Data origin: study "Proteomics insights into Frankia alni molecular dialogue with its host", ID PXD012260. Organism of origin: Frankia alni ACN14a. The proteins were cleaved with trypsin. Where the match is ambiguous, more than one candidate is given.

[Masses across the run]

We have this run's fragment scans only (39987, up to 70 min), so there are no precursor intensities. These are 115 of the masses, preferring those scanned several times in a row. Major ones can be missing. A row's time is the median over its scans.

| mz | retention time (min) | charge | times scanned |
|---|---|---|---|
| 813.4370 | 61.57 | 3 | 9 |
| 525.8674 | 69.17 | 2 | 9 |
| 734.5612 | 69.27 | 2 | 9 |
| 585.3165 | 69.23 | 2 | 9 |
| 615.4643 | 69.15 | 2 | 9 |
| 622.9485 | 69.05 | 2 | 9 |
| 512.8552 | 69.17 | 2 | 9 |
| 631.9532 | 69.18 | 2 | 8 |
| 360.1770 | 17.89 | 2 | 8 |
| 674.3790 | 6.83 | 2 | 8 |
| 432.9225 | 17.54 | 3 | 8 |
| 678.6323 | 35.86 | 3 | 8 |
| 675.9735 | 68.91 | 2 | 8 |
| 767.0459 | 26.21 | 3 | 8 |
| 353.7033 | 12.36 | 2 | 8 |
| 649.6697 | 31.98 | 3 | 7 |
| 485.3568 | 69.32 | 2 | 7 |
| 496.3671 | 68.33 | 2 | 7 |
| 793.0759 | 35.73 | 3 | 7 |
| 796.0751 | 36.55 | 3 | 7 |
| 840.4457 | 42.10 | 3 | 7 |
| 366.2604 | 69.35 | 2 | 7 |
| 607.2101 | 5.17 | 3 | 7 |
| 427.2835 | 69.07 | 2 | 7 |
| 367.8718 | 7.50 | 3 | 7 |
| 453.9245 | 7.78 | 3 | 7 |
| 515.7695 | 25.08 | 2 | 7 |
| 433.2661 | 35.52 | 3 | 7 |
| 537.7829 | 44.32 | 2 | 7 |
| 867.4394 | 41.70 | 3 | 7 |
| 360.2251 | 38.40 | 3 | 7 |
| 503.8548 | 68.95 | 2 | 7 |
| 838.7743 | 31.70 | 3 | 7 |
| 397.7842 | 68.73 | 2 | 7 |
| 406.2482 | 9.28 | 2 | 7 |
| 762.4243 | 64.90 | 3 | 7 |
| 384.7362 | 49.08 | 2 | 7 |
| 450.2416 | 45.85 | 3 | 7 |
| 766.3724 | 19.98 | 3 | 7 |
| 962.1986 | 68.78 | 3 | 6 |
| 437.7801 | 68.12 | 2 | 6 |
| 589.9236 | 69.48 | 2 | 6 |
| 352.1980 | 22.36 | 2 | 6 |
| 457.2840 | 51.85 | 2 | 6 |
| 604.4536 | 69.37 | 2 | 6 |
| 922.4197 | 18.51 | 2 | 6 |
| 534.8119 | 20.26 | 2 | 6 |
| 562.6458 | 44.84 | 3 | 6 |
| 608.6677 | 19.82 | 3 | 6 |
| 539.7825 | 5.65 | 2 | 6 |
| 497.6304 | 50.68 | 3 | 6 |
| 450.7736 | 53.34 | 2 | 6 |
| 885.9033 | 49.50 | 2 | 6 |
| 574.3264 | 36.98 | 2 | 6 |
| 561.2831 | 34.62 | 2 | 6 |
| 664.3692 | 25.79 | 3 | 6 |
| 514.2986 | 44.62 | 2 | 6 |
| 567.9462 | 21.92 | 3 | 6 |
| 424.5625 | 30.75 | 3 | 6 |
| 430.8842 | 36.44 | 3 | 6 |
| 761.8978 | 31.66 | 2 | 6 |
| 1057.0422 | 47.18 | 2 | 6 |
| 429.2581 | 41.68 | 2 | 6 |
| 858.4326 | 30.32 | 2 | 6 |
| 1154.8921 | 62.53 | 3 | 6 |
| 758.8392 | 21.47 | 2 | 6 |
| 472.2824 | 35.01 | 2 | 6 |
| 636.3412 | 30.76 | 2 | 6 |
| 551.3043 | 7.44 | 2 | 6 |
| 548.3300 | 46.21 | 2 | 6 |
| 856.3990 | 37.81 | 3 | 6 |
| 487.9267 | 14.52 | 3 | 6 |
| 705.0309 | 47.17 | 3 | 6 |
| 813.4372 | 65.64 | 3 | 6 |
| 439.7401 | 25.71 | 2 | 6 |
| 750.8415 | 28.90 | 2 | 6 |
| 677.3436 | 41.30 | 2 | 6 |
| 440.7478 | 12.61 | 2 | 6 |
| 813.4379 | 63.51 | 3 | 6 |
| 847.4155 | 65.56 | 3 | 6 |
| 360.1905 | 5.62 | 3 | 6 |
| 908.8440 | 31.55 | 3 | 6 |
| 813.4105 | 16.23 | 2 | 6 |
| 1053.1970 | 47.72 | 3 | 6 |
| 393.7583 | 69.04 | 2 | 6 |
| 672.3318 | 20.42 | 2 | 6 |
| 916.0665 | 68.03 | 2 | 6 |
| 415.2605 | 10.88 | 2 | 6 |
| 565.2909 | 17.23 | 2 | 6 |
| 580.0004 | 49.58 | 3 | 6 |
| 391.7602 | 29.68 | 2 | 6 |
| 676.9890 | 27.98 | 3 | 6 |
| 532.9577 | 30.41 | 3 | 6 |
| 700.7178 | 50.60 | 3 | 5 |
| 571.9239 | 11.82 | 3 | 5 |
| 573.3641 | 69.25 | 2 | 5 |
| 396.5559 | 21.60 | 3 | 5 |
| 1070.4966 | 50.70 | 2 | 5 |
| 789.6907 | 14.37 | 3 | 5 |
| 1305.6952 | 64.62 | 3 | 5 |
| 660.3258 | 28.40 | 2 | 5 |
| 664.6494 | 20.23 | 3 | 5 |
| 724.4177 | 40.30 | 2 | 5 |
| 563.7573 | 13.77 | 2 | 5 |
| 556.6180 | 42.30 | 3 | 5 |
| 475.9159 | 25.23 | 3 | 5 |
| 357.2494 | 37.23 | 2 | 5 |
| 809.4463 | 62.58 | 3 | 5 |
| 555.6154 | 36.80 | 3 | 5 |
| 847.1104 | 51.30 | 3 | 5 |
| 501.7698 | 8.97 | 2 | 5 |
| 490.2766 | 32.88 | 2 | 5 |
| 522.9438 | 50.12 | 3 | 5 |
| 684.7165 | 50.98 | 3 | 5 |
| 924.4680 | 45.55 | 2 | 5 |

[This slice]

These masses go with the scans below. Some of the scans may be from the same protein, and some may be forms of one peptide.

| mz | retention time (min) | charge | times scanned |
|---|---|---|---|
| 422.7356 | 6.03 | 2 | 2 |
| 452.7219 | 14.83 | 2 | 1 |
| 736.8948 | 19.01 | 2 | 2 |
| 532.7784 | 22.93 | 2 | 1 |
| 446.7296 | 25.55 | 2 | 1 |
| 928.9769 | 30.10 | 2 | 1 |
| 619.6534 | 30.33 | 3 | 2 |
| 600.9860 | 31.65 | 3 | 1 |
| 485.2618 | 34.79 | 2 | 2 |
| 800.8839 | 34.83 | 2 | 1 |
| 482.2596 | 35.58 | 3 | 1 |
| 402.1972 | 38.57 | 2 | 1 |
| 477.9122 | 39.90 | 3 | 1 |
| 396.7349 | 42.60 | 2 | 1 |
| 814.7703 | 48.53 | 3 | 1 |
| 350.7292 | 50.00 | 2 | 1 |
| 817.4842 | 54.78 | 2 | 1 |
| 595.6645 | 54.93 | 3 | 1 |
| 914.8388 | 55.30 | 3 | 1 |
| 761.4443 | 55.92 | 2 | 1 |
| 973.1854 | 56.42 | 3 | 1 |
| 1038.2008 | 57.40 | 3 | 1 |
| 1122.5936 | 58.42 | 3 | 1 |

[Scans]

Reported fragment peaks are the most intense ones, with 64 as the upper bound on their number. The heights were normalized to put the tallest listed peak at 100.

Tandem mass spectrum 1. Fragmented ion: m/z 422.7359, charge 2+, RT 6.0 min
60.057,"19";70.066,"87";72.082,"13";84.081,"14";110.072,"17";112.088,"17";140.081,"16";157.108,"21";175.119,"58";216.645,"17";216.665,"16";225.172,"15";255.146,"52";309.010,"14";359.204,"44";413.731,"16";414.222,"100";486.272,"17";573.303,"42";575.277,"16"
What each peak is: y1+ +R at 175.119 | y3+ +SP at 359.204 | y5+ +SE at 575.277 | b4+ at 486.272 | b5+ +S at 573.303 | y1-H2O+ at 157.108 | y2-NH3+ at 255.146 | prec-H2O++ at 413.731 | prec-NH3++ at 414.222 | P immonium at 70.066 | R-NH3 immonium at 112.088
Best match: RLSESPR [secure]

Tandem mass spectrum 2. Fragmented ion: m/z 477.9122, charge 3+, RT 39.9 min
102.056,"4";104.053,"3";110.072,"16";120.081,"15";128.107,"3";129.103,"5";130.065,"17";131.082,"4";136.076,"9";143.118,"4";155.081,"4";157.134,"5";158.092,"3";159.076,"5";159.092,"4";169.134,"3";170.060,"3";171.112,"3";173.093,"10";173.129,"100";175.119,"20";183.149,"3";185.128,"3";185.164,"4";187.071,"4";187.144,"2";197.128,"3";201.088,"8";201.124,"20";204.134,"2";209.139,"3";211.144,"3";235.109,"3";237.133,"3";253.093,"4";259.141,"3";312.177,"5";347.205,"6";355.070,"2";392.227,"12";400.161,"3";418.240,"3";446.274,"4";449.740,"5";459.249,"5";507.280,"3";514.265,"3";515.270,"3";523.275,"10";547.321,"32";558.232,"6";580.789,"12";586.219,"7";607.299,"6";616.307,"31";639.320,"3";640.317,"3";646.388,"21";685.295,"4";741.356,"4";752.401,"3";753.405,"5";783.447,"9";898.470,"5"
What each peak is: y1+ +R at 175.119 | y3+ +AT at 347.205 | y4+ +V at 446.274 | y5+ +T at 547.321 | y6+ +V at 646.388 | y7+ +H at 783.447 | y7++ at 392.227 | y8+ +D at 898.470 | y8++ at 449.740 | y9++ +F at 523.275 | y10++ +D at 580.789 | y11++ +A at 616.307 | b2+ +SL at 201.124 | y1-NH3+ at 158.092 | y2-NH3+ at 259.141 | y9-H2O++ at 514.265 | y11-H2O++ at 607.299 | a2+ at 173.129 | int(VA-CO) at 143.118 | int(AT-H2O) at 155.081 | int(LA-CO) at 157.134 | int(AD-CO) at 159.076 | int(VA) at 171.112 | int(AT) at 173.093 | int(LA) at 185.128 | int(AD) at 187.071 | int(HV-CO) at 209.139 | int(HV) at 237.133 | int(DH) at 253.093 | int(FDH) at 400.161 | H immonium at 110.072 | F immonium at 120.081
Best match: SLADFDHVTVATR [secure]

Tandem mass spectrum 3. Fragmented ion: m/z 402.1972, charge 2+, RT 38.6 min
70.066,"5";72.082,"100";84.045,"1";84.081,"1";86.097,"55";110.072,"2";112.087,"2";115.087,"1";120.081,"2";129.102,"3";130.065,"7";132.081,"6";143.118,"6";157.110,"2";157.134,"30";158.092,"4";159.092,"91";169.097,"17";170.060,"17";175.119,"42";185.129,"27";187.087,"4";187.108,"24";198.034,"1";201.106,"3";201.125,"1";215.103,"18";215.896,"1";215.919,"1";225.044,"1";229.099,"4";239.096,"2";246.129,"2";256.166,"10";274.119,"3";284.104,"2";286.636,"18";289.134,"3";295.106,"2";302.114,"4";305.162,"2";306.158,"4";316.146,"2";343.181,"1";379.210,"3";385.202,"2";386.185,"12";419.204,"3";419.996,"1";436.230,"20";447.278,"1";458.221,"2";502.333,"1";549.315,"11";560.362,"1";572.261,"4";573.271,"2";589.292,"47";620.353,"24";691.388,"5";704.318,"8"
What each peak is: no ion series assigned
Best match: unassigned

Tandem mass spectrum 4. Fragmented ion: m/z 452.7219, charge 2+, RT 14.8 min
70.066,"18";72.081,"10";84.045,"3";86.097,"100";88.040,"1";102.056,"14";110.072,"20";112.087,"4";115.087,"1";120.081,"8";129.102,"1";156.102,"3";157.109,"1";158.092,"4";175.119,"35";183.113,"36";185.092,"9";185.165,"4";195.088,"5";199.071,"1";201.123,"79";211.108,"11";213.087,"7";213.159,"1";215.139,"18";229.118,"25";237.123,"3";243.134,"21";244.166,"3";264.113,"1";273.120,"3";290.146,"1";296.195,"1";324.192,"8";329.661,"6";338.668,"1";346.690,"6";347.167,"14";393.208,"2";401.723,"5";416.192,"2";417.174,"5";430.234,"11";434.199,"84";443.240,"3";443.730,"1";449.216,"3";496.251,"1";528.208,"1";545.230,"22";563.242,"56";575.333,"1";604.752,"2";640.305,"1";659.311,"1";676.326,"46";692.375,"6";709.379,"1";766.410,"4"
What each peak is: y1+ +R at 175.119 | y2+ +D at 290.146 | y3+ +G at 347.167 | y4+ +S at 434.199 | y5+ +E at 563.242 | y6+ +L at 676.326 | y6++ at 338.668 | b2+ +EV at 229.118 | y1-H2O+ at 157.109 | y1-NH3+ at 158.092 | y2-NH3+ at 273.120 | y4-H2O+ at 416.192 | y4-NH3+ at 417.174 | y5-H2O+ at 545.230 | y6-H2O++ at 329.661 | b2-H2O+ at 211.108 | b3-H2O+ at 324.192 | a1+ at 102.056 | a2+ at 201.123 | int(VL-CO) at 185.165 | int(VL) at 213.159 | int(LE-CO) at 215.139 | int(LE) at 243.134 | V immonium at 72.081 | E-H2O immonium at 84.045 | L/I immonium at 86.097 | D immonium at 88.040 | R-NH3 immonium at 112.087
Best match: EVLESGDR [secure]

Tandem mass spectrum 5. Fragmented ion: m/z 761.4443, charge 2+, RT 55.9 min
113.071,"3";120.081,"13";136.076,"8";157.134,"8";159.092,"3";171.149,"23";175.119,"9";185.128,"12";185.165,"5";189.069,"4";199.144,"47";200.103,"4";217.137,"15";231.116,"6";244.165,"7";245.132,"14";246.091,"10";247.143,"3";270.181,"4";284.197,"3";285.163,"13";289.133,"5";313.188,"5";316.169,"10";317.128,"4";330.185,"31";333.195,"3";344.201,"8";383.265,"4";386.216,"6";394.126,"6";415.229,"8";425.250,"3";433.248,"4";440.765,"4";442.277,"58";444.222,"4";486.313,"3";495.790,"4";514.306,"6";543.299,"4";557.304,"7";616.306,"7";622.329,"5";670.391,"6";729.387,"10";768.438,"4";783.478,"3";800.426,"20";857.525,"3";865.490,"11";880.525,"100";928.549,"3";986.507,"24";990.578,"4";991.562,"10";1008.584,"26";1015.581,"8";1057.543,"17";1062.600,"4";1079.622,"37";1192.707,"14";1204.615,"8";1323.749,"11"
What each peak is: y1+ +R at 175.119 | y4+ +GPI at 442.277 | y5+ +D at 557.304 | y6+ +L at 670.391 | y7+ +L at 783.478 | y8+ +P at 880.525 | y8++ at 440.765 | y9+ +Q at 1008.584 | y10+ +A at 1079.622 | y11+ +L at 1192.707 | y12+ +M at 1323.749 | b2+ +VV at 199.144 | b3+ +M at 330.185 | b5+ +LA at 514.306 | y9-H2O+ at 990.578 | y9-NH3+ at 991.562 | y9-H2O++ at 495.790 | b10-H2O+ at 1062.600 | a2+ at 171.149 | a5+ at 486.313 | int(LA-CO) at 157.134 | int(LA) at 185.128 | int(AQ) at 200.103 | int(ML-CO) at 217.137 | int(VM) at 231.116 | int(ML) at 245.132 | int(LAQ) at 313.188 | int(MLA) at 316.169 | int(VML) at 344.201
Best match: VVMLAQPLLDGPIR [secure]
Looks chimeric with: GMGAFAWALTEGGPR [z=2] - b2+ at 189.069 | b3+ at 246.091 | b4+ at 317.128 | y4+ at 386.216 | y6+ at 616.306 | y7+ at 729.387 | y8+ at 800.426 | y9+ at 986.507 | y10+ at 1057.543 | y11+ at 1204.615

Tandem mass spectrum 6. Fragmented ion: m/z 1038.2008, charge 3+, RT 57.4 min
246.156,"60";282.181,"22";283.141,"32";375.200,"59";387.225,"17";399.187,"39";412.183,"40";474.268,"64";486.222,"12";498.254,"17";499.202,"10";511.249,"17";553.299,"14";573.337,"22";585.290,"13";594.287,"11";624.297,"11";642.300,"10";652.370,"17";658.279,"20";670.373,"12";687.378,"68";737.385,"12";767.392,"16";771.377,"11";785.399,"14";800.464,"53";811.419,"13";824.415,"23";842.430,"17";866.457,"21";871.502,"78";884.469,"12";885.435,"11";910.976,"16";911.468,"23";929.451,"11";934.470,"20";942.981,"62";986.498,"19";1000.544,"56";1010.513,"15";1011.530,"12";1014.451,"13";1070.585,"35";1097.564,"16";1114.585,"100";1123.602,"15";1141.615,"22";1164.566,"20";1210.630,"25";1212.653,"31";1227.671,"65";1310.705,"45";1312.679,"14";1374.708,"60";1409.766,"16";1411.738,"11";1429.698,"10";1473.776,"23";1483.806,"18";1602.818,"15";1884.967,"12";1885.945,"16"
What each peak is: y2+ +AR at 246.156 | y3+ +E at 375.200 | y4+ +V at 474.268 | y5+ +V at 573.337 | y6+ +N at 687.378 | y7+ +L at 800.464 | y8+ +A at 871.502 | y9+ +E at 1000.544 | y10+ +N at 1114.585 | y11+ +L at 1227.671 | y12+ +M(ox) at 1374.708 | y13+ +V at 1473.776 | y13++ at 737.385 | y14+ +E at 1602.818 | y17+ +PGQ at 1884.967 | y17++ at 942.981 | y18++ +S at 986.498 | b4+ at 387.225 | b7+ +PSV at 670.373 | b8+ +D at 785.399 | b9+ +V at 884.469 | b12+ +GSL at 1141.615 | y10-NH3+ at 1097.564 | y12-CH4SO+ at 1310.705 | y17-CH4SO++ at 910.976 | y17-NH3++ at 934.470 | b3-H2O+ at 282.181 | b6-H2O+ at 553.299 | b7-H2O+ at 652.370 | b8-H2O+ at 767.392 | b9-H2O+ at 866.457 | b11-H2O+ at 1010.513 | b12-H2O+ at 1123.602 | b13-H2O+ at 1210.630 | int(PGQ) at 283.141 | int(PSVD) at 399.187 | int(PGQE) at 412.183 | int(PSVDV) at 498.254 | int(PGQEV) at 511.249
Best match: VTVSPSVDVGSLSPGQEVM(ox)LNEALNVVEAR [secure]

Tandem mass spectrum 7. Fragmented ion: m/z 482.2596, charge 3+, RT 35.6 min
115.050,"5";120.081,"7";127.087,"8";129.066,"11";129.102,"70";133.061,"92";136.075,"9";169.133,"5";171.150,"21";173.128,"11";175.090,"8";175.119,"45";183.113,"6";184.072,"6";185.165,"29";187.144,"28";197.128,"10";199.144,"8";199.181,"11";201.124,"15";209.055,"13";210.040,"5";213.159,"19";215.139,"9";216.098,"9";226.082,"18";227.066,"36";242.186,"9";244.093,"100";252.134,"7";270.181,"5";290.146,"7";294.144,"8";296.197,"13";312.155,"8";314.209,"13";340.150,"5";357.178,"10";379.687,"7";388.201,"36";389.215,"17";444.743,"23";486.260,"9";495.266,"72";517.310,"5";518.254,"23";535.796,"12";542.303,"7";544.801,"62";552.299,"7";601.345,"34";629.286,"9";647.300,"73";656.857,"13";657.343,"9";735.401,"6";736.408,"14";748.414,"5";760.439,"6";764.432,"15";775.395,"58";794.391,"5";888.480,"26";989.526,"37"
What each peak is: y1+ +R at 175.119 | y2+ +D at 290.146 | y3+ +V at 389.215 | y4+ +E at 518.254 | y5+ +E at 647.300 | y6+ +K at 775.395 | y6++ at 388.201 | y7+ +L at 888.480 | y7++ at 444.743 | y8+ +T at 989.526 | y8++ at 495.266 | y9++ +V at 544.801 | y10++ +I at 601.345 | b2+ +DQ at 244.093 | b3+ +I at 357.178 | y5-H2O+ at 629.286 | y6-NH3++ at 379.687 | y8-H2O++ at 486.260 | y9-H2O++ at 535.796 | y11-NH3++ at 656.857 | b2-H2O+ at 226.082 | b2-NH3+ at 227.066 | b3-NH3+ at 340.150 | a2+ at 216.098 | int(VT-CO) at 173.128 | int(VT-H2O) at 183.113 | int(IV-CO) at 185.165 | int(TL-CO) at 187.144 | int(TL-H2O) at 197.128 | int(VT) at 201.124 | int(IV) at 213.159 | int(TL) at 215.139 | int(LK) at 242.186 | int(IVT-H2O) at 296.197 | int(IVT) at 314.209
Best match: DQIVTLKEEVDR [secure]

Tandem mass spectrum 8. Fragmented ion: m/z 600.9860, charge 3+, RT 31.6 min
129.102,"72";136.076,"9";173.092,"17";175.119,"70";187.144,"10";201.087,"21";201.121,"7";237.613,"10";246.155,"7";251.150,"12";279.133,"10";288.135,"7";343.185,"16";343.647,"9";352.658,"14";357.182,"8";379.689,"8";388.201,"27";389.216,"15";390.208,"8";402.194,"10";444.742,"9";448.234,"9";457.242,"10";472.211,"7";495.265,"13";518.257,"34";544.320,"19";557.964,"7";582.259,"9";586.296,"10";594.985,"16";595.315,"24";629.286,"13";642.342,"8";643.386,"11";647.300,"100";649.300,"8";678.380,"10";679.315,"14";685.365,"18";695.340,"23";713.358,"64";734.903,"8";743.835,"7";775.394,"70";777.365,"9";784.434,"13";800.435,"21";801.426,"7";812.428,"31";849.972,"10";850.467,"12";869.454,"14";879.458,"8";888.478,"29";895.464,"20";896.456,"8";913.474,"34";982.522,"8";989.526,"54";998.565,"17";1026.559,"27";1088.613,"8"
Against scan 7, the neutral mass is about 356.18 Da heavier. Recurring here: scan 7's y4+, y5+, y6+, y6++, y7+, y7++, y8+ and y8++. Moved by the same mass: scan 7's b3+ to 713.358 (b6+ here).
What each peak is: y1+ +R at 175.119 | y3+ +VD at 389.216 | y4+ +E at 518.257 | y5+ +E at 647.300 | y6+ +K at 775.394 | y6++ at 388.201 | y7+ +L at 888.478 | y7++ at 444.742 | y8+ +T at 989.526 | y8++ at 495.265 | b2+ +EA at 201.087 | b4+ +RD at 472.211 | b6+ +QI at 713.358 | b7+ +V at 812.428 | b8+ +T at 913.474 | b8++ at 457.242 | b9+ +L at 1026.559 | y5-H2O+ at 629.286 | y6-NH3++ at 379.689 | b5-H2O+ at 582.259 | b6-H2O+ at 695.340 | b8-H2O+ at 895.464 | b8-H2O++ at 448.234 | a2+ at 173.092 | a6+ at 685.365 | a7+ at 784.434 | a9+ at 998.565 | prec-H2O+++ at 594.985 | prec-NH3+++ at 595.315 | int(VT) at 201.121
Best match: EARDQIVTLKEEVDR [secure]

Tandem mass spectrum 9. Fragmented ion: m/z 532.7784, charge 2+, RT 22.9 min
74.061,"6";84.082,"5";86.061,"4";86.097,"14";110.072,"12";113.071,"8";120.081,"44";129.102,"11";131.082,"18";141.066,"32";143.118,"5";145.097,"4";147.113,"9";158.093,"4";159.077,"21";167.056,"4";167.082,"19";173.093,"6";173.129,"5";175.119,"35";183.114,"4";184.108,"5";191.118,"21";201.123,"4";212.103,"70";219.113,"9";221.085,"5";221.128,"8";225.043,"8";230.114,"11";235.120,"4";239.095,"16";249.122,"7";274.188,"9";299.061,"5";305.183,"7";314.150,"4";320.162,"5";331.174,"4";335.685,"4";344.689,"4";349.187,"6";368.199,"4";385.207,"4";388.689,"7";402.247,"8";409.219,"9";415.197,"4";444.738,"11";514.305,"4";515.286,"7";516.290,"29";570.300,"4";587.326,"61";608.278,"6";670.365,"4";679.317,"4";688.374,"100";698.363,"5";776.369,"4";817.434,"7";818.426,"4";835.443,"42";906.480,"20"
What each peak is: y1+ +R at 175.119 | y2+ +V at 274.188 | y3+ +Q at 402.247 | y4+ +N at 516.290 | y5+ +A at 587.326 | y6+ +T at 688.374 | y6++ at 344.689 | y7+ +F at 835.443 | y8+ +A at 906.480 | b2+ +GT at 159.077 | b3+ +A at 230.114 | y1-NH3+ at 158.093 | y5-NH3+ at 570.300 | y6-H2O+ at 670.365 | y6-H2O++ at 335.685 | y7-H2O+ at 817.434 | y7-H2O++ at 409.219 | y8-H2O++ at 444.738 | b2-H2O+ at 141.066 | b3-H2O+ at 212.103 | a2+ at 131.082 | int(TA-CO) at 145.097 | int(TA) at 173.093 | int(AF-CO) at 191.118 | int(AF) at 219.113 | int(FT-CO) at 221.128 | int(FT) at 249.122 | int(TAF) at 320.162 | int(TANQ) at 415.197 | T immonium at 74.061 | F immonium at 120.081
Best match: GTAFTANQVR [secure]
Looks chimeric with: VTSPAGGDGFR [z=2] - b2+ at 201.123 | b4+ at 385.207 | y6+ at 608.278 | y7+ at 679.317 | y8+ at 776.369

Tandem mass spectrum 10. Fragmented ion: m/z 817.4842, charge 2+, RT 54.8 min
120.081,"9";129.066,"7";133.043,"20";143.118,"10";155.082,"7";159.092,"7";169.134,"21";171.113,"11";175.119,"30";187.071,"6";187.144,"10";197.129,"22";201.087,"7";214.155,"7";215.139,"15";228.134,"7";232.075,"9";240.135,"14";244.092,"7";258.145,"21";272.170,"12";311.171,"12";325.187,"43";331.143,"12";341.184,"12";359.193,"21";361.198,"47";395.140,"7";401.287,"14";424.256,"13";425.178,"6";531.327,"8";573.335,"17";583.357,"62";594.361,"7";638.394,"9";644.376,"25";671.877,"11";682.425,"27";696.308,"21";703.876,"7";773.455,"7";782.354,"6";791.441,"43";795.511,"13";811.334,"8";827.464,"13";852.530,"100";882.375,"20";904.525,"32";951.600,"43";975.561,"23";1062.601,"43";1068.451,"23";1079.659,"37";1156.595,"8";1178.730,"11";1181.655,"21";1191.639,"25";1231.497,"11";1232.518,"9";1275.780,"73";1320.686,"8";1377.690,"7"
What each peak is: y1+ +R at 175.119 | y2+ +P at 272.170 | y5+ +PLT at 583.357 | y6+ +V at 682.425 | y7+ +I at 795.511 | y8+ +G at 852.530 | y9+ +V at 951.600 | y10+ +Q at 1079.659 | y11+ +V at 1178.730 | y12+ +P at 1275.780 | y12++ at 638.394 | b3+ +SGL at 258.145 | b4+ +T at 359.193 | y10-H2O++ at 531.327 | b3-H2O+ at 240.135 | b4-H2O+ at 341.184 | int(PV-CO) at 169.134 | int(LT-CO) at 187.144 | int(PV) at 197.129 | int(LT) at 215.139 | int(VQ) at 228.134 | int(PVQ) at 325.187 | int(PVQV) at 424.256 | int(PVQVGI) at 594.361
Best match: SGLTPVQVGIVPLTPR [secure]
Looks chimeric with: GLC(cam)AYWADGYDWR [z=2] - b2+ at 171.113 | b3+ at 331.143 | y2+ at 361.198 | y5+ at 696.308 | y6+ at 811.334 | y7+ at 882.375 | y8+ at 1068.451

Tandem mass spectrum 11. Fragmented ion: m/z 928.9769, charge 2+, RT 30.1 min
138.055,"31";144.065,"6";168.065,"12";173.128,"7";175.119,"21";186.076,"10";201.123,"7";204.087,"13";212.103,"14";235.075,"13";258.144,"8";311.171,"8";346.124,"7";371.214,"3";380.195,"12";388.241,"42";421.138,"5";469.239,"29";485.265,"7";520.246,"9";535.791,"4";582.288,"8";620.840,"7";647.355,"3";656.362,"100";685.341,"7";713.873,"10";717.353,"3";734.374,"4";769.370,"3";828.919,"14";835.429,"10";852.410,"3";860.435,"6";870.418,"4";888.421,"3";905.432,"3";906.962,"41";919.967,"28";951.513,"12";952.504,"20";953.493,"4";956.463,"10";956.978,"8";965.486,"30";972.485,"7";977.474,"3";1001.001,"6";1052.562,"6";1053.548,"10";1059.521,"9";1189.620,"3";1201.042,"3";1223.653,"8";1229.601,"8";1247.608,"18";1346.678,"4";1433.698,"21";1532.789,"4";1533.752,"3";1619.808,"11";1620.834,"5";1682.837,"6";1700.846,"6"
What each peak is: y1+ +R at 175.119 | y3+ +GR at 388.241 | y10++ at 485.265 | y11++ +T at 535.791 | y13++ +GL at 620.840 | y14++ +A at 656.362 | y15++ +D at 713.873 | y17++ +TE at 828.919 | b2+ +TV at 201.123 | b9+ at 888.421 | b18+ at 1682.837 | y3-NH3+ at 371.214 | y7-NH3+ at 685.341 | y10-H2O+ at 951.513 | y10-NH3+ at 952.504 | y11-H2O+ at 1052.562 | y11-NH3+ at 1053.548 | y13-NH3+ at 1223.653 | y14-H2O++ at 647.355 | b8-H2O+ at 769.370 | b9-H2O+ at 870.418 | a2+ at 173.128 | a9+ at 860.435 | prec-H2O++ at 919.967 | int(TED) at 346.124
Best match: TVTEDAGLTPVAGAADGRR [probable]

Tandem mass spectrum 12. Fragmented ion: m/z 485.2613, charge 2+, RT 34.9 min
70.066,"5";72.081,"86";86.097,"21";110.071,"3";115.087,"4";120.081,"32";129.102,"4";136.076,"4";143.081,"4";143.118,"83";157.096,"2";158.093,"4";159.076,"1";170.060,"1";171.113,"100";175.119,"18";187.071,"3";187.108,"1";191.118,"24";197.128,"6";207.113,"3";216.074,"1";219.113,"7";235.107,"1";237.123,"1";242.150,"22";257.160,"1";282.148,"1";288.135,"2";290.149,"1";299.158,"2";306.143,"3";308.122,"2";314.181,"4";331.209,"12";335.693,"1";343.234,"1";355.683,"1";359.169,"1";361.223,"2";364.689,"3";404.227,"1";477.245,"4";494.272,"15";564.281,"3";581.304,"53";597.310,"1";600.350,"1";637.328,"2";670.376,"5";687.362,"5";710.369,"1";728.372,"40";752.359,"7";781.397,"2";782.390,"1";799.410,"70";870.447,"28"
What each peak is: y1+ +R at 175.119 | y3+ +GV at 331.209 | y4+ +Y at 494.272 | y5+ +S at 581.304 | y6+ +F at 728.372 | y6++ at 364.689 | y7+ +A at 799.410 | y8+ +A at 870.447 | b2+ +VA at 171.113 | b3+ +A at 242.150 | y1-NH3+ at 158.093 | y2-NH3+ at 257.160 | y3-NH3+ at 314.181 | y4-NH3+ at 477.245 | y5-NH3+ at 564.281 | y5-H2O++ at 282.148 | y6-H2O+ at 710.369 | y6-H2O++ at 355.683 | y7-H2O+ at 781.397 | y7-NH3+ at 782.390 | a2+ at 143.118 | int(AA-CO) at 115.087 | int(GV-CO) at 129.102 | int(AA) at 143.081 | int(GV) at 157.096 | int(AF-CO) at 191.118 | int(FS-CO) at 207.113 | int(AF) at 219.113 | int(FS) at 235.107 | int(AFS-H2O) at 288.135 | int(AAF) at 290.149 | int(AFS) at 306.143 | int(SYG) at 308.122 | V immonium at 72.081 | F immonium at 120.081 | Y immonium at 136.076
Best match: VAAFSYGVR [secure]

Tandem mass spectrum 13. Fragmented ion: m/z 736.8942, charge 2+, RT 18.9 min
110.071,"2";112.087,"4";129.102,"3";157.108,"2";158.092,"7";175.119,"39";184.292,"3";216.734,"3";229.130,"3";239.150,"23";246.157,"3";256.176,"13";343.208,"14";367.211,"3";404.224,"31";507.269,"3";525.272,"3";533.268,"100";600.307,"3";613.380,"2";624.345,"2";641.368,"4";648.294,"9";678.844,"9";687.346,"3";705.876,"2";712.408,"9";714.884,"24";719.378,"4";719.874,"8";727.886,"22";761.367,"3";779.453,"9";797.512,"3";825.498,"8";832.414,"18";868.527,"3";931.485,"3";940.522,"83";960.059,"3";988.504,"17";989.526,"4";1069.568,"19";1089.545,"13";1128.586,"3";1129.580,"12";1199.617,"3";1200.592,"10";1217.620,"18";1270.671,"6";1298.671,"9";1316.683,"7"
What each peak is: y1+ +R at 175.119 | y2+ +A at 246.157 | y4+ +GT at 404.224 | y5+ +E at 533.268 | y6+ +D at 648.294 | y7+ +I at 761.367 | y8+ +A at 832.414 | y9+ +V at 931.485 | y10+ +G at 988.504 | y11+ +T at 1089.545 | y12+ +Q at 1217.620 | b2+ +VR at 256.176 | b6+ at 641.368 | b7+ +A at 712.408 | b8+ +I at 825.498 | b9+ +D at 940.522 | b10+ +E at 1069.568 | b13+ +GTA at 1298.671 | y1-H2O+ at 157.108 | y1-NH3+ at 158.092 | y2-NH3+ at 229.130 | y12-H2O+ at 1199.617 | y12-NH3+ at 1200.592 | y12-H2O++ at 600.307 | y13-NH3++ at 678.844 | b2-NH3+ at 239.150 | b3-NH3+ at 367.211 | b5-NH3+ at 525.272 | b6-NH3+ at 624.345 | a6+ at 613.380 | a13+ at 1270.671 | prec-H2O++ at 727.886 | R-NH3 immonium at 112.087
Best match: VRQTGVAIDEGTAR [secure]

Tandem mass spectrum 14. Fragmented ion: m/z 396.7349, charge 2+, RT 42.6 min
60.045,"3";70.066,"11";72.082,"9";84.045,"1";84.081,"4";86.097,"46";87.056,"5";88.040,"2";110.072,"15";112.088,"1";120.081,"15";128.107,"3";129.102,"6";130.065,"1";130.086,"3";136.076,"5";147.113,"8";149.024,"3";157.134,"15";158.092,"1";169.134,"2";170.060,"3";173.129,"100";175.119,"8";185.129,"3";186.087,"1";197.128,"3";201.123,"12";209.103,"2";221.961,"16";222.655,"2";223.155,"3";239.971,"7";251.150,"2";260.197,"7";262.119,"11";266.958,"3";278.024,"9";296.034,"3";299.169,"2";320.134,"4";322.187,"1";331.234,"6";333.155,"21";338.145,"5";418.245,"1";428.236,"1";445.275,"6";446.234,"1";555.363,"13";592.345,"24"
What each peak is: y1+ +K at 147.113 | y2+ +L at 260.197 | y3+ +A at 331.234 | y4+ +N at 445.275 | y5+ +F at 592.345 | b2+ +SL at 201.123 | y1-H2O+ at 129.102 | y1-NH3+ at 130.086 | a1+ at 60.045 | a2+ at 173.129 | int(AL-CO) at 157.134 | int(NA-CO) at 158.092 | int(AL) at 185.129 | int(NA) at 186.087 | int(FN) at 262.119 | int(NAL) at 299.169 | int(FNA) at 333.155 | K-NH3 immonium at 84.081 | L/I immonium at 86.097 | N immonium at 87.056 | F immonium at 120.081
Best match: SLFNALK [secure]

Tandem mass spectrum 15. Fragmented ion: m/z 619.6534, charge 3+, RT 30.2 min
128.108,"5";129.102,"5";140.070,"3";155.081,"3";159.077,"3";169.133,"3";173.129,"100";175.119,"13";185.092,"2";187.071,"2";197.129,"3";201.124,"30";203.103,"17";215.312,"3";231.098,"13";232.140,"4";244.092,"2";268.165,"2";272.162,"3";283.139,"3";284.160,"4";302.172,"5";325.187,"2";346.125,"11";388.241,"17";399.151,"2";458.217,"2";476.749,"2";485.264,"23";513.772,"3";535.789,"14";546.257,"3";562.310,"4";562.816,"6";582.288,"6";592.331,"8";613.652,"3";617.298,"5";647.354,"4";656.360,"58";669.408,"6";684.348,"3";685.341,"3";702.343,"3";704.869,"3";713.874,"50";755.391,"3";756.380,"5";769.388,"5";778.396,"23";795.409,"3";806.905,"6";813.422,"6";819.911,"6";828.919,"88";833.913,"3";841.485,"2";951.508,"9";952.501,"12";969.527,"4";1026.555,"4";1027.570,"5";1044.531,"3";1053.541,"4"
The same neutral mass as scan 11, in a different charge state and at about the same time. Recurring here: scan 11's b2+, y1+, y3+, y10++, y11++, y14++, y15++ and y17++.
What each peak is: y1+ +R at 175.119 | y3+ +GR at 388.241 | y10+ at 969.527 | y10++ at 485.264 | y11++ +T at 535.789 | y12++ +L at 592.331 | y14++ +AG at 656.360 | y15++ +D at 713.874 | y16++ +E at 778.396 | y17++ +T at 828.919 | b2+ +TV at 201.124 | b3+ +T at 302.172 | y7-H2O+ at 684.348 | y7-NH3+ at 685.341 | y8-H2O+ at 755.391 | y8-NH3+ at 756.380 | y10-H2O+ at 951.508 | y10-NH3+ at 952.501 | y10-NH3++ at 476.749 | y11-NH3+ at 1053.541 | y14-H2O++ at 647.354 | y15-H2O++ at 704.869 | y17-H2O++ at 819.911 | b3-H2O+ at 284.160 | a2+ at 173.129 | prec-H2O+++ at 613.652 | int(DA-CO) at 159.077 | int(PV-CO) at 169.133 | int(DA) at 187.071 | int(PV) at 197.129 | int(TE-CO) at 203.103 | int(TE) at 231.098 | int(DAG) at 244.092 | int(PVA) at 268.165 | int(GLT) at 272.162 | int(PVAG) at 325.187 | int(TED) at 346.125
Best match: TVTEDAGLTPVAGAADGRR [secure]

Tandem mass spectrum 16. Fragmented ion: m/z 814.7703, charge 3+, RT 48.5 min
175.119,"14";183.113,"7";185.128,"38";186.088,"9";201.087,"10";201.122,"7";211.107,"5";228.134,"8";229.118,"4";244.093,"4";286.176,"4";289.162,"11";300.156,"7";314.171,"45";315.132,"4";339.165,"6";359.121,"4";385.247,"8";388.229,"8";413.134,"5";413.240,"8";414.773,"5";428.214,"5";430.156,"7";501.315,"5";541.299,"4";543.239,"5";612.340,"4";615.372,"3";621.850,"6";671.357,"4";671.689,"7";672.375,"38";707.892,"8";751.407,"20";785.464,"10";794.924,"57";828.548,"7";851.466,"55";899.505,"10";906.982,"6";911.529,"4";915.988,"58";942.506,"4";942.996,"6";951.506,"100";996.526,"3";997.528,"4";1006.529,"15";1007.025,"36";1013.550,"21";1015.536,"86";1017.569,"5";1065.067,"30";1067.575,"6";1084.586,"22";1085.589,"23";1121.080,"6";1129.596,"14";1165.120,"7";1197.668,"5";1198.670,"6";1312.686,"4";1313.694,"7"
What each peak is: y1+ +R at 175.119 | y7+ at 828.548 | y7++ at 414.773 | y11++ at 621.850 | y12++ +T at 672.375 | y13++ +A at 707.892 | y14++ +S at 751.407 | y15++ +S at 794.924 | y16++ +L at 851.466 | y17++ +E at 915.988 | y18++ +A at 951.506 | y19++ +Q at 1015.536 | y20++ +V at 1065.067 | y21++ +E at 1129.596 | y22++ +A at 1165.120 | b2+ +LA at 185.128 | b3+ +E at 314.171 | b4+ +V at 413.240 | b5+ +Q at 541.299 | b6+ +A at 612.340 | y17-H2O++ at 906.982 | y18-H2O++ at 942.506 | y18-NH3++ at 942.996 | y19-H2O++ at 1006.529 | y19-NH3++ at 1007.025 | y21-NH3++ at 1121.080 | a3+ at 286.176 | a4+ at 385.247 | int(LS-H2O) at 183.113 | int(AE) at 201.087 | int(LS) at 201.122 | int(EV-H2O) at 211.107 | int(VQ) at 228.134 | int(EV) at 229.118 | int(AEV) at 300.156 | int(AEVQ) at 428.214
Best match: LAEVQAELSSATGQNDRLVATLR [secure]
Looks chimeric with: ANEDLANNIGNLVNR [z=2] - b2+ at 186.088 | y2+ at 289.162 | b3+ at 315.132 | y3+ at 388.229 | b4+ at 430.156 | y4+ at 501.315 | b5+ at 543.239 | y7+ at 785.464 | y8+ at 899.505 | y9+ at 1013.550 | y10+ at 1084.586 | y11+ at 1197.668

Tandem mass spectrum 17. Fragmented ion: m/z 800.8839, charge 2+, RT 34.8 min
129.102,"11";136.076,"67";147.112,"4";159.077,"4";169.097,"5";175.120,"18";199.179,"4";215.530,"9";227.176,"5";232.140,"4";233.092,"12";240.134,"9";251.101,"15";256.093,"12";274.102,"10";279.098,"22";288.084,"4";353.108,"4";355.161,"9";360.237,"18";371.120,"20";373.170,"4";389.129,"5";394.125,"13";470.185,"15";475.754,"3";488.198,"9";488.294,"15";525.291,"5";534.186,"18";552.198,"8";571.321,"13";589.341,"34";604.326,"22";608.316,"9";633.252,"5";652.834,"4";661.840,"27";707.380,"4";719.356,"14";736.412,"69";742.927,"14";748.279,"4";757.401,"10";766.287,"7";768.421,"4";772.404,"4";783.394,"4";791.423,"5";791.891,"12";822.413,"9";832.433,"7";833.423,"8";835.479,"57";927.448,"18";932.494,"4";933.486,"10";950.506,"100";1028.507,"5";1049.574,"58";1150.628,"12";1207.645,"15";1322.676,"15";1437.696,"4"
What each peak is: y1+ +K at 147.112 | y3+ +GR at 360.237 | y4+ +Q at 488.294 | y5+ +T at 589.341 | y6+ +F at 736.412 | y7+ +V at 835.479 | y8+ +D at 950.506 | y8++ at 475.754 | y9+ +V at 1049.574 | y9++ at 525.291 | y10+ +T at 1150.628 | y11+ +G at 1207.645 | y11++ at 604.326 | y12+ +D at 1322.676 | y12++ at 661.840 | y13+ +D at 1437.696 | y13++ at 719.356 | b2+ +YD at 279.098 | b3+ +D at 394.125 | b5+ +GT at 552.198 | b7+ +VD at 766.287 | y1-H2O+ at 129.102 | y8-H2O+ at 932.494 | y8-NH3+ at 933.486 | y12-H2O++ at 652.834 | b5-H2O+ at 534.186 | b6-H2O+ at 633.252 | b7-H2O+ at 748.279 | a2+ at 251.101 | int(GT) at 159.077 | int(DGT-H2O) at 256.093 | int(DGT) at 274.102 | int(DDG) at 288.084 | int(DGTV) at 373.170 | int(DDGT) at 389.129 | Y immonium at 136.076
Best match: YDDGTVDVFTQGRK [secure]

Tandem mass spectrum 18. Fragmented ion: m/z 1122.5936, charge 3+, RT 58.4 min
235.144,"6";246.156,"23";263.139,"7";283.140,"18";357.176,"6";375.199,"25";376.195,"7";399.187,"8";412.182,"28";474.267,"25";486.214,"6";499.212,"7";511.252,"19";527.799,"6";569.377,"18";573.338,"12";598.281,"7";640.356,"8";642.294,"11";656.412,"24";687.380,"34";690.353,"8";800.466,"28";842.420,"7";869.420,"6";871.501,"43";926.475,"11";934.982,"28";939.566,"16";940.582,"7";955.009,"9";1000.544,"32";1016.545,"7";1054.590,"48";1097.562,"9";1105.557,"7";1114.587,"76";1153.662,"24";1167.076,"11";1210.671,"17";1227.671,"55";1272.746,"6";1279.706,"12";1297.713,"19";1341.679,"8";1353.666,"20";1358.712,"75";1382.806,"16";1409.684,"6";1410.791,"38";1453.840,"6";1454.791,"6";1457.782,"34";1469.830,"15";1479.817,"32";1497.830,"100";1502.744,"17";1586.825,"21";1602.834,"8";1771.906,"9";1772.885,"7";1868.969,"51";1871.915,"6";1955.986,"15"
Compared with scan 6, this peptide measures about 253.18 Da heavier. The peaks in common include that scan's y4+, y5+, y6+, y7+, y8+, y9+, y10+ and y11+.
What each peak is: y2+ +AR at 246.156 | y3+ +E at 375.199 | y4+ +V at 474.267 | y5+ +V at 573.338 | y6+ +N at 687.380 | y7+ +L at 800.466 | y8+ +A at 871.501 | y9+ +E at 1000.544 | y10+ +N at 1114.587 | y11+ +L at 1227.671 | y12+ +M at 1358.712 | y13+ +V at 1457.782 | y14+ +E at 1586.825 | y16+ +GQ at 1771.906 | y17+ +P at 1868.969 | y17++ at 934.982 | y18+ +S at 1955.986 | b5+ at 569.377 | b6+ +S at 656.412 | b9+ +PSV at 939.566 | b10+ +D at 1054.590 | b10++ at 527.799 | b11+ +V at 1153.662 | b12+ +G at 1210.671 | b13+ +S at 1297.713 | b14+ +L at 1410.791 | b15+ +S at 1497.830 | b19++ at 955.009 | y10-NH3+ at 1097.562 | y12-NH3+ at 1341.679 | y17-NH3++ at 926.475 | b13-H2O+ at 1279.706 | b13-H2O++ at 640.356 | b15-H2O+ at 1479.817 | a14+ at 1382.806 | a15+ at 1469.830 | int(PGQ) at 283.140 | int(QEV) at 357.176 | int(PSVD) at 399.187 | int(PGQE) at 412.182 | int(PGQEV) at 511.252 | int(PGQEVM) at 642.294
Best match: LRVTVSPSVDVGSLSPGQEVMLNEALNVVEAR [secure]

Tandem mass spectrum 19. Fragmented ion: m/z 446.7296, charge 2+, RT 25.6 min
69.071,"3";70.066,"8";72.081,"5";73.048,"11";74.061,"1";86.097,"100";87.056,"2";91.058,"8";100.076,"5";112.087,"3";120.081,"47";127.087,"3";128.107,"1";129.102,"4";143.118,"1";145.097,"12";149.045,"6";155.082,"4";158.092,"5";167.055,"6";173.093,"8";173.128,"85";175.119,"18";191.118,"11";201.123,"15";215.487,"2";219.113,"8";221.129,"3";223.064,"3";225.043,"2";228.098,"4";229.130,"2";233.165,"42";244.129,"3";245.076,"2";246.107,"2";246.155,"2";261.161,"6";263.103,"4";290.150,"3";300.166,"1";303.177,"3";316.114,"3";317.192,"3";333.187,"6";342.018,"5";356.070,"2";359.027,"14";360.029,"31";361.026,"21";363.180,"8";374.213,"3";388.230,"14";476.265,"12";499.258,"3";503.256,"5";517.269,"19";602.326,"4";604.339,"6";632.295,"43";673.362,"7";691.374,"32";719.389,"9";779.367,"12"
What each peak is: y1+ +R at 175.119 | y2+ +A at 246.155 | y3+ +A at 317.192 | y4+ +A at 388.230 | y5+ +E at 517.269 | y6+ +D at 632.295 | y7+ +F at 779.367 | b2+ +IF at 261.161 | y1-NH3+ at 158.092 | y2-NH3+ at 229.130 | y3-NH3+ at 300.166 | y5-H2O+ at 499.258 | a2+ at 233.165 | int(DE) at 245.076 | int(FD) at 263.103 | int(DEA) at 316.114 | L/I immonium at 86.097 | R-NH3 immonium at 112.087 | F immonium at 120.081
Best match: IFDEAAAR [probable]

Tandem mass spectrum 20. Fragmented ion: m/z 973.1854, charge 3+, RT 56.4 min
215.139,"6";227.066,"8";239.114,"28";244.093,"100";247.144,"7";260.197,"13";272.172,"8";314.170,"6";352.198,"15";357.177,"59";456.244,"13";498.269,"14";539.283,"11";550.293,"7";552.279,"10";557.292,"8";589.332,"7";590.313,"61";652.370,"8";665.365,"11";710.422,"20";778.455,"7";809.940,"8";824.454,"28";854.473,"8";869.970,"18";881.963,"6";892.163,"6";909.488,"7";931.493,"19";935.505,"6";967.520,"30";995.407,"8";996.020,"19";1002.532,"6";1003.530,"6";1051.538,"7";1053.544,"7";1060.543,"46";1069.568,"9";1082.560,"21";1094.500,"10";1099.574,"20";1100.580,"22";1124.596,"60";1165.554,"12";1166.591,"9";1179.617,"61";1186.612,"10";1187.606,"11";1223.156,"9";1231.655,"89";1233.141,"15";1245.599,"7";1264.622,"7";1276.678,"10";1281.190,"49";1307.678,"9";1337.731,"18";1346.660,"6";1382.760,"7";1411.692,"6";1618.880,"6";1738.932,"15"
Compared with scan 7, the neutral mass is about 1472.78 Da heavier. Recurring here: that scan's b2+ and b3+. Moved by the same mass, divided by the ion's charge: scan 7's y6++ to 1124.596 (y20++ here), y8++ to 1231.655 (y22++ here), y9++ to 1281.190 (y23++ here), y10++ to 1337.731 (y24++ here).
What each peak is: y10+ at 1082.560 | y11+ +P at 1179.617 | y11++ at 590.313 | y12+ +Q at 1307.678 | y15++ +RLA at 824.454 | y16++ +D at 881.963 | y17++ +V at 931.493 | y18++ +E at 996.020 | y19++ +E at 1060.543 | y20++ +K at 1124.596 | y22++ +TL at 1231.655 | y23++ +V at 1281.190 | y24++ +I at 1337.731 | y24+++ at 892.163 | b2+ +DQ at 244.093 | b3+ +I at 357.177 | b4+ +V at 456.244 | b5+ +T at 557.292 | b15+ at 1738.932 | b15++ at 869.970 | y19-H2O++ at 1051.538 | b2-NH3+ at 227.066 | b5-H2O+ at 539.283 | b6-H2O+ at 652.370 | int(TL) at 215.139 | int(FV) at 247.144
Best match: DQIVTLKEEVDRLAQPPSGYGIFVSR [secure]

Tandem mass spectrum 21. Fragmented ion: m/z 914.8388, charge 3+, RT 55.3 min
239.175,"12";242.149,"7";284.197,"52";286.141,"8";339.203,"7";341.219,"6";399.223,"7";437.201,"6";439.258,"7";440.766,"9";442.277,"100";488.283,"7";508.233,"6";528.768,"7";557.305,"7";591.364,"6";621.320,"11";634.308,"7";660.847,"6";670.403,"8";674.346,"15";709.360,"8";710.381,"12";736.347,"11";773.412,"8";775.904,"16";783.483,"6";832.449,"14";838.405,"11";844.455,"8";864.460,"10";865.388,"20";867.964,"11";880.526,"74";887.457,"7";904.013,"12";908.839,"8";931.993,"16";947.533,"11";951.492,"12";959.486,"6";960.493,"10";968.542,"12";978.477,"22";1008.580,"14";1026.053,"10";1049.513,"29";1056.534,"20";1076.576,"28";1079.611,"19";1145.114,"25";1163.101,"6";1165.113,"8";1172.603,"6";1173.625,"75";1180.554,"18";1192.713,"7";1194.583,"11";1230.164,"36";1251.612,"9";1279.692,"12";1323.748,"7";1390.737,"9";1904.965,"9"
Relative to scan 5, this peptide measures about 1220.62 Da heavier. Recurring here: that scan's y5+, y7+, y8+, y8++, y9+, y10+, y11+ and y12+.
What each peak is: y4+ at 442.277 | y5+ +D at 557.305 | y7+ +LL at 783.483 | y8+ +P at 880.526 | y8++ at 440.766 | y9+ +Q at 1008.580 | y10+ +A at 1079.611 | y11+ +L at 1192.713 | y12+ +M at 1323.748 | y16++ at 904.013 | y17++ +E at 968.542 | y18++ +D at 1026.053 | y19++ +T at 1076.576 | y20++ +H at 1145.114 | y21++ +G at 1173.625 | y22++ +I at 1230.164 | y23++ +V at 1279.692 | b3+ +ALV at 284.197 | b6+ +IGH at 591.364 | b12++ at 660.847 | b13++ +V at 710.381 | b14++ +M at 775.904 | b15++ +L at 832.449 | b16++ +A at 867.964 | b17++ +Q at 931.993 | y21-NH3++ at 1165.113 | prec-H2O+++ at 908.839 | int(LDG) at 286.141 | int(QPL) at 339.203 | int(LLDG) at 399.223 | int(PLLD) at 439.258
Best match: ALVIGHTDEERVVMLAQPLLDGPIR [secure]
Looks chimeric with: LSGSHAGVEIGADGPSQMALEDLAMMR [z=3] - y3+ at 437.201 | y5+ at 621.320 | b8+ at 709.360 | y6+ at 736.347 | b9+ at 838.405 | y7+ at 865.388 | b10+ at 951.492 | y8+ at 978.477 | y9+ at 1049.513 | y10+ at 1180.554 | b13+ at 1194.583

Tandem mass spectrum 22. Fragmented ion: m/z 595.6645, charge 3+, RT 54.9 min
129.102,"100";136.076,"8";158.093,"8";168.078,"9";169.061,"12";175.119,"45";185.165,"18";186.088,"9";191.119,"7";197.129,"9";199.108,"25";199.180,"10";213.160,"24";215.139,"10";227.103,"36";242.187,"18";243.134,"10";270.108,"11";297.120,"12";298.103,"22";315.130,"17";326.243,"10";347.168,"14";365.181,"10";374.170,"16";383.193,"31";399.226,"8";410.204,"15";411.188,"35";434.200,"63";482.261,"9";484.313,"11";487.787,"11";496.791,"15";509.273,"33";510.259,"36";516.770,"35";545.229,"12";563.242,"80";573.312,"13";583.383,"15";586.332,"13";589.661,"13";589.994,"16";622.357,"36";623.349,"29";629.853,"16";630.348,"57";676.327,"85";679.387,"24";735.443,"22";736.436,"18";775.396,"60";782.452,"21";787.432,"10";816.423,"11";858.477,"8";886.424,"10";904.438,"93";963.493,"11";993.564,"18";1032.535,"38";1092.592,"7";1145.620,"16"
Against scan 4, the neutral mass is about 880.54 Da heavier. Recurring here: that scan's y1+, y3+, y4+, y5+ and y6+.
What each peak is: y1+ +R at 175.119 | y3+ +GD at 347.168 | y4+ +S at 434.200 | y5+ +E at 563.242 | y6+ +L at 676.327 | y7+ +V at 775.396 | y8+ +E at 904.438 | y9+ +K at 1032.535 | y9++ at 516.770 | y10+ +L at 1145.620 | y10++ at 573.312 | y11++ +L at 629.853 | y12++ +V at 679.387 | b2+ +QG at 186.088 | b3+ +E at 315.130 | y5-H2O+ at 545.229 | y8-H2O+ at 886.424 | b2-H2O+ at 168.078 | b2-NH3+ at 169.061 | b3-H2O+ at 297.120 | b3-NH3+ at 298.103 | b4-H2O+ at 410.204 | b4-NH3+ at 411.188 | b5-H2O+ at 509.273 | b5-NH3+ at 510.259 | b6-H2O+ at 622.357 | b7-H2O+ at 735.443 | b9-NH3+ at 993.564 | b9-H2O++ at 496.791 | a2+ at 158.093 | prec-H2O+++ at 589.661 | prec-NH3+++ at 589.994 | int(IV-CO) at 185.165 | int(IV) at 213.160 | int(EI-CO) at 215.139 | int(LK) at 242.187 | int(EI) at 243.134 | int(IVL) at 326.243 | int(GEIV) at 399.226 | int(LLKE) at 484.313
Best match: QGEIVLLKEVLESGDR [secure]

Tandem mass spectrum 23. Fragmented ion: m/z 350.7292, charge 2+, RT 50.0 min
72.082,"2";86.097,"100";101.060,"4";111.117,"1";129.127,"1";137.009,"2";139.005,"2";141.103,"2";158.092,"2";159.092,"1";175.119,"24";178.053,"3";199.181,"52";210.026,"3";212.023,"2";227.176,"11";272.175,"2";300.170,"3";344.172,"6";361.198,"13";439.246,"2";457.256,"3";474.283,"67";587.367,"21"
What each peak is: no ion series assigned
Best match: unassigned

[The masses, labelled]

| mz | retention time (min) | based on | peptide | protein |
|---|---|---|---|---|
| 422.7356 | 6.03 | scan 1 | RLSESPR | arc |
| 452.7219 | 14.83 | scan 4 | EVLESGDR | arc |
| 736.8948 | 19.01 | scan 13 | VRQTGVAIDEGTAR | Hypothetical secreted protein (Q0RF63) |
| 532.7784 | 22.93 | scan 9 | GTAFTANQVR | Acyl-CoA dehydrogenase (Q0RK96) |
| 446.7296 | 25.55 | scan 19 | IFDEAAAR | Hypothetical secreted protein (Q0RF63) |
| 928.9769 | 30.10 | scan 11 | TVTEDAGLTPVAGAADGRR | Hypothetical secreted protein (Q0RF63) |
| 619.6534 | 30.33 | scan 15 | TVTEDAGLTPVAGAADGRR | Hypothetical secreted protein (Q0RF63) |
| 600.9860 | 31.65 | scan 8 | EARDQIVTLKEEVDR | arc |
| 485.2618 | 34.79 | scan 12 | VAAFSYGVR | Hypothetical secreted protein (Q0RF63) |
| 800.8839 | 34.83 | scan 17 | YDDGTVDVFTQGRK | arc |
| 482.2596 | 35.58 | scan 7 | DQIVTLKEEVDR | arc |
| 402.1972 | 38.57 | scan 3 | unknown | - |
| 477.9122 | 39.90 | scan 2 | SLADFDHVTVATR | Gfo/Idh/MocA-like oxidoreductase N-terminal domain-containing protein (Q0RCU2) |
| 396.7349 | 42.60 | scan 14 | SLFNALK | Gfo/Idh/MocA-like oxidoreductase N-terminal domain-containing protein (Q0RCU2) |
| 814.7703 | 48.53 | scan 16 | LAEVQAELSSATGQNDRLVATLR | arc |
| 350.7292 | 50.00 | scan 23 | unknown | - |
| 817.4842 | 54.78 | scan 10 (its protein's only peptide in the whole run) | SGLTPVQVGIVPLTPR | Protein kinase domain-containing protein (Q0RC98) (rests on one peptide) |
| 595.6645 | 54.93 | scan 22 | QGEIVLLKEVLESGDR | arc |
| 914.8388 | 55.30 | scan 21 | ALVIGHTDEERVVMLAQPLLDGPIR | arc |
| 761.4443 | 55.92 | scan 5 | VVMLAQPLLDGPIR | arc |
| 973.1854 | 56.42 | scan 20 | DQIVTLKEEVDRLAQPPSGYGIFVSR | arc |
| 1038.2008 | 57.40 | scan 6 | VTVSPSVDVGSLSPGQEVM(ox)LNEALNVVEAR | arc |
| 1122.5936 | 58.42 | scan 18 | LRVTVSPSVDVGSLSPGQEVMLNEALNVVEAR | arc |

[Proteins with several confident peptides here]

- Scans 1, 4, 5, 6, 7, 8, 16, 17, 18, 20, 21 and 22: 12 peptides of Proteasome-associated ATPase (arc, Q0RLU1). These scans cover residues 51-57, 66-163 and 168-208 of its 601 residues.
- Scans 2 and 14: 2 peptides of Gfo/Idh/MocA-like oxidoreductase N-terminal domain-containing protein (FRAAL6108, Q0RCU2). These scans cover residues 185-197 and 300-306 of its 392 residues.
- Scans 11, 12, 13, 15 and 19: 4 peptides of Hypothetical secreted protein (FRAAL5254, Q0RF63). These scans cover residues 32-53, 110-118 and 146-164 of its 167 residues.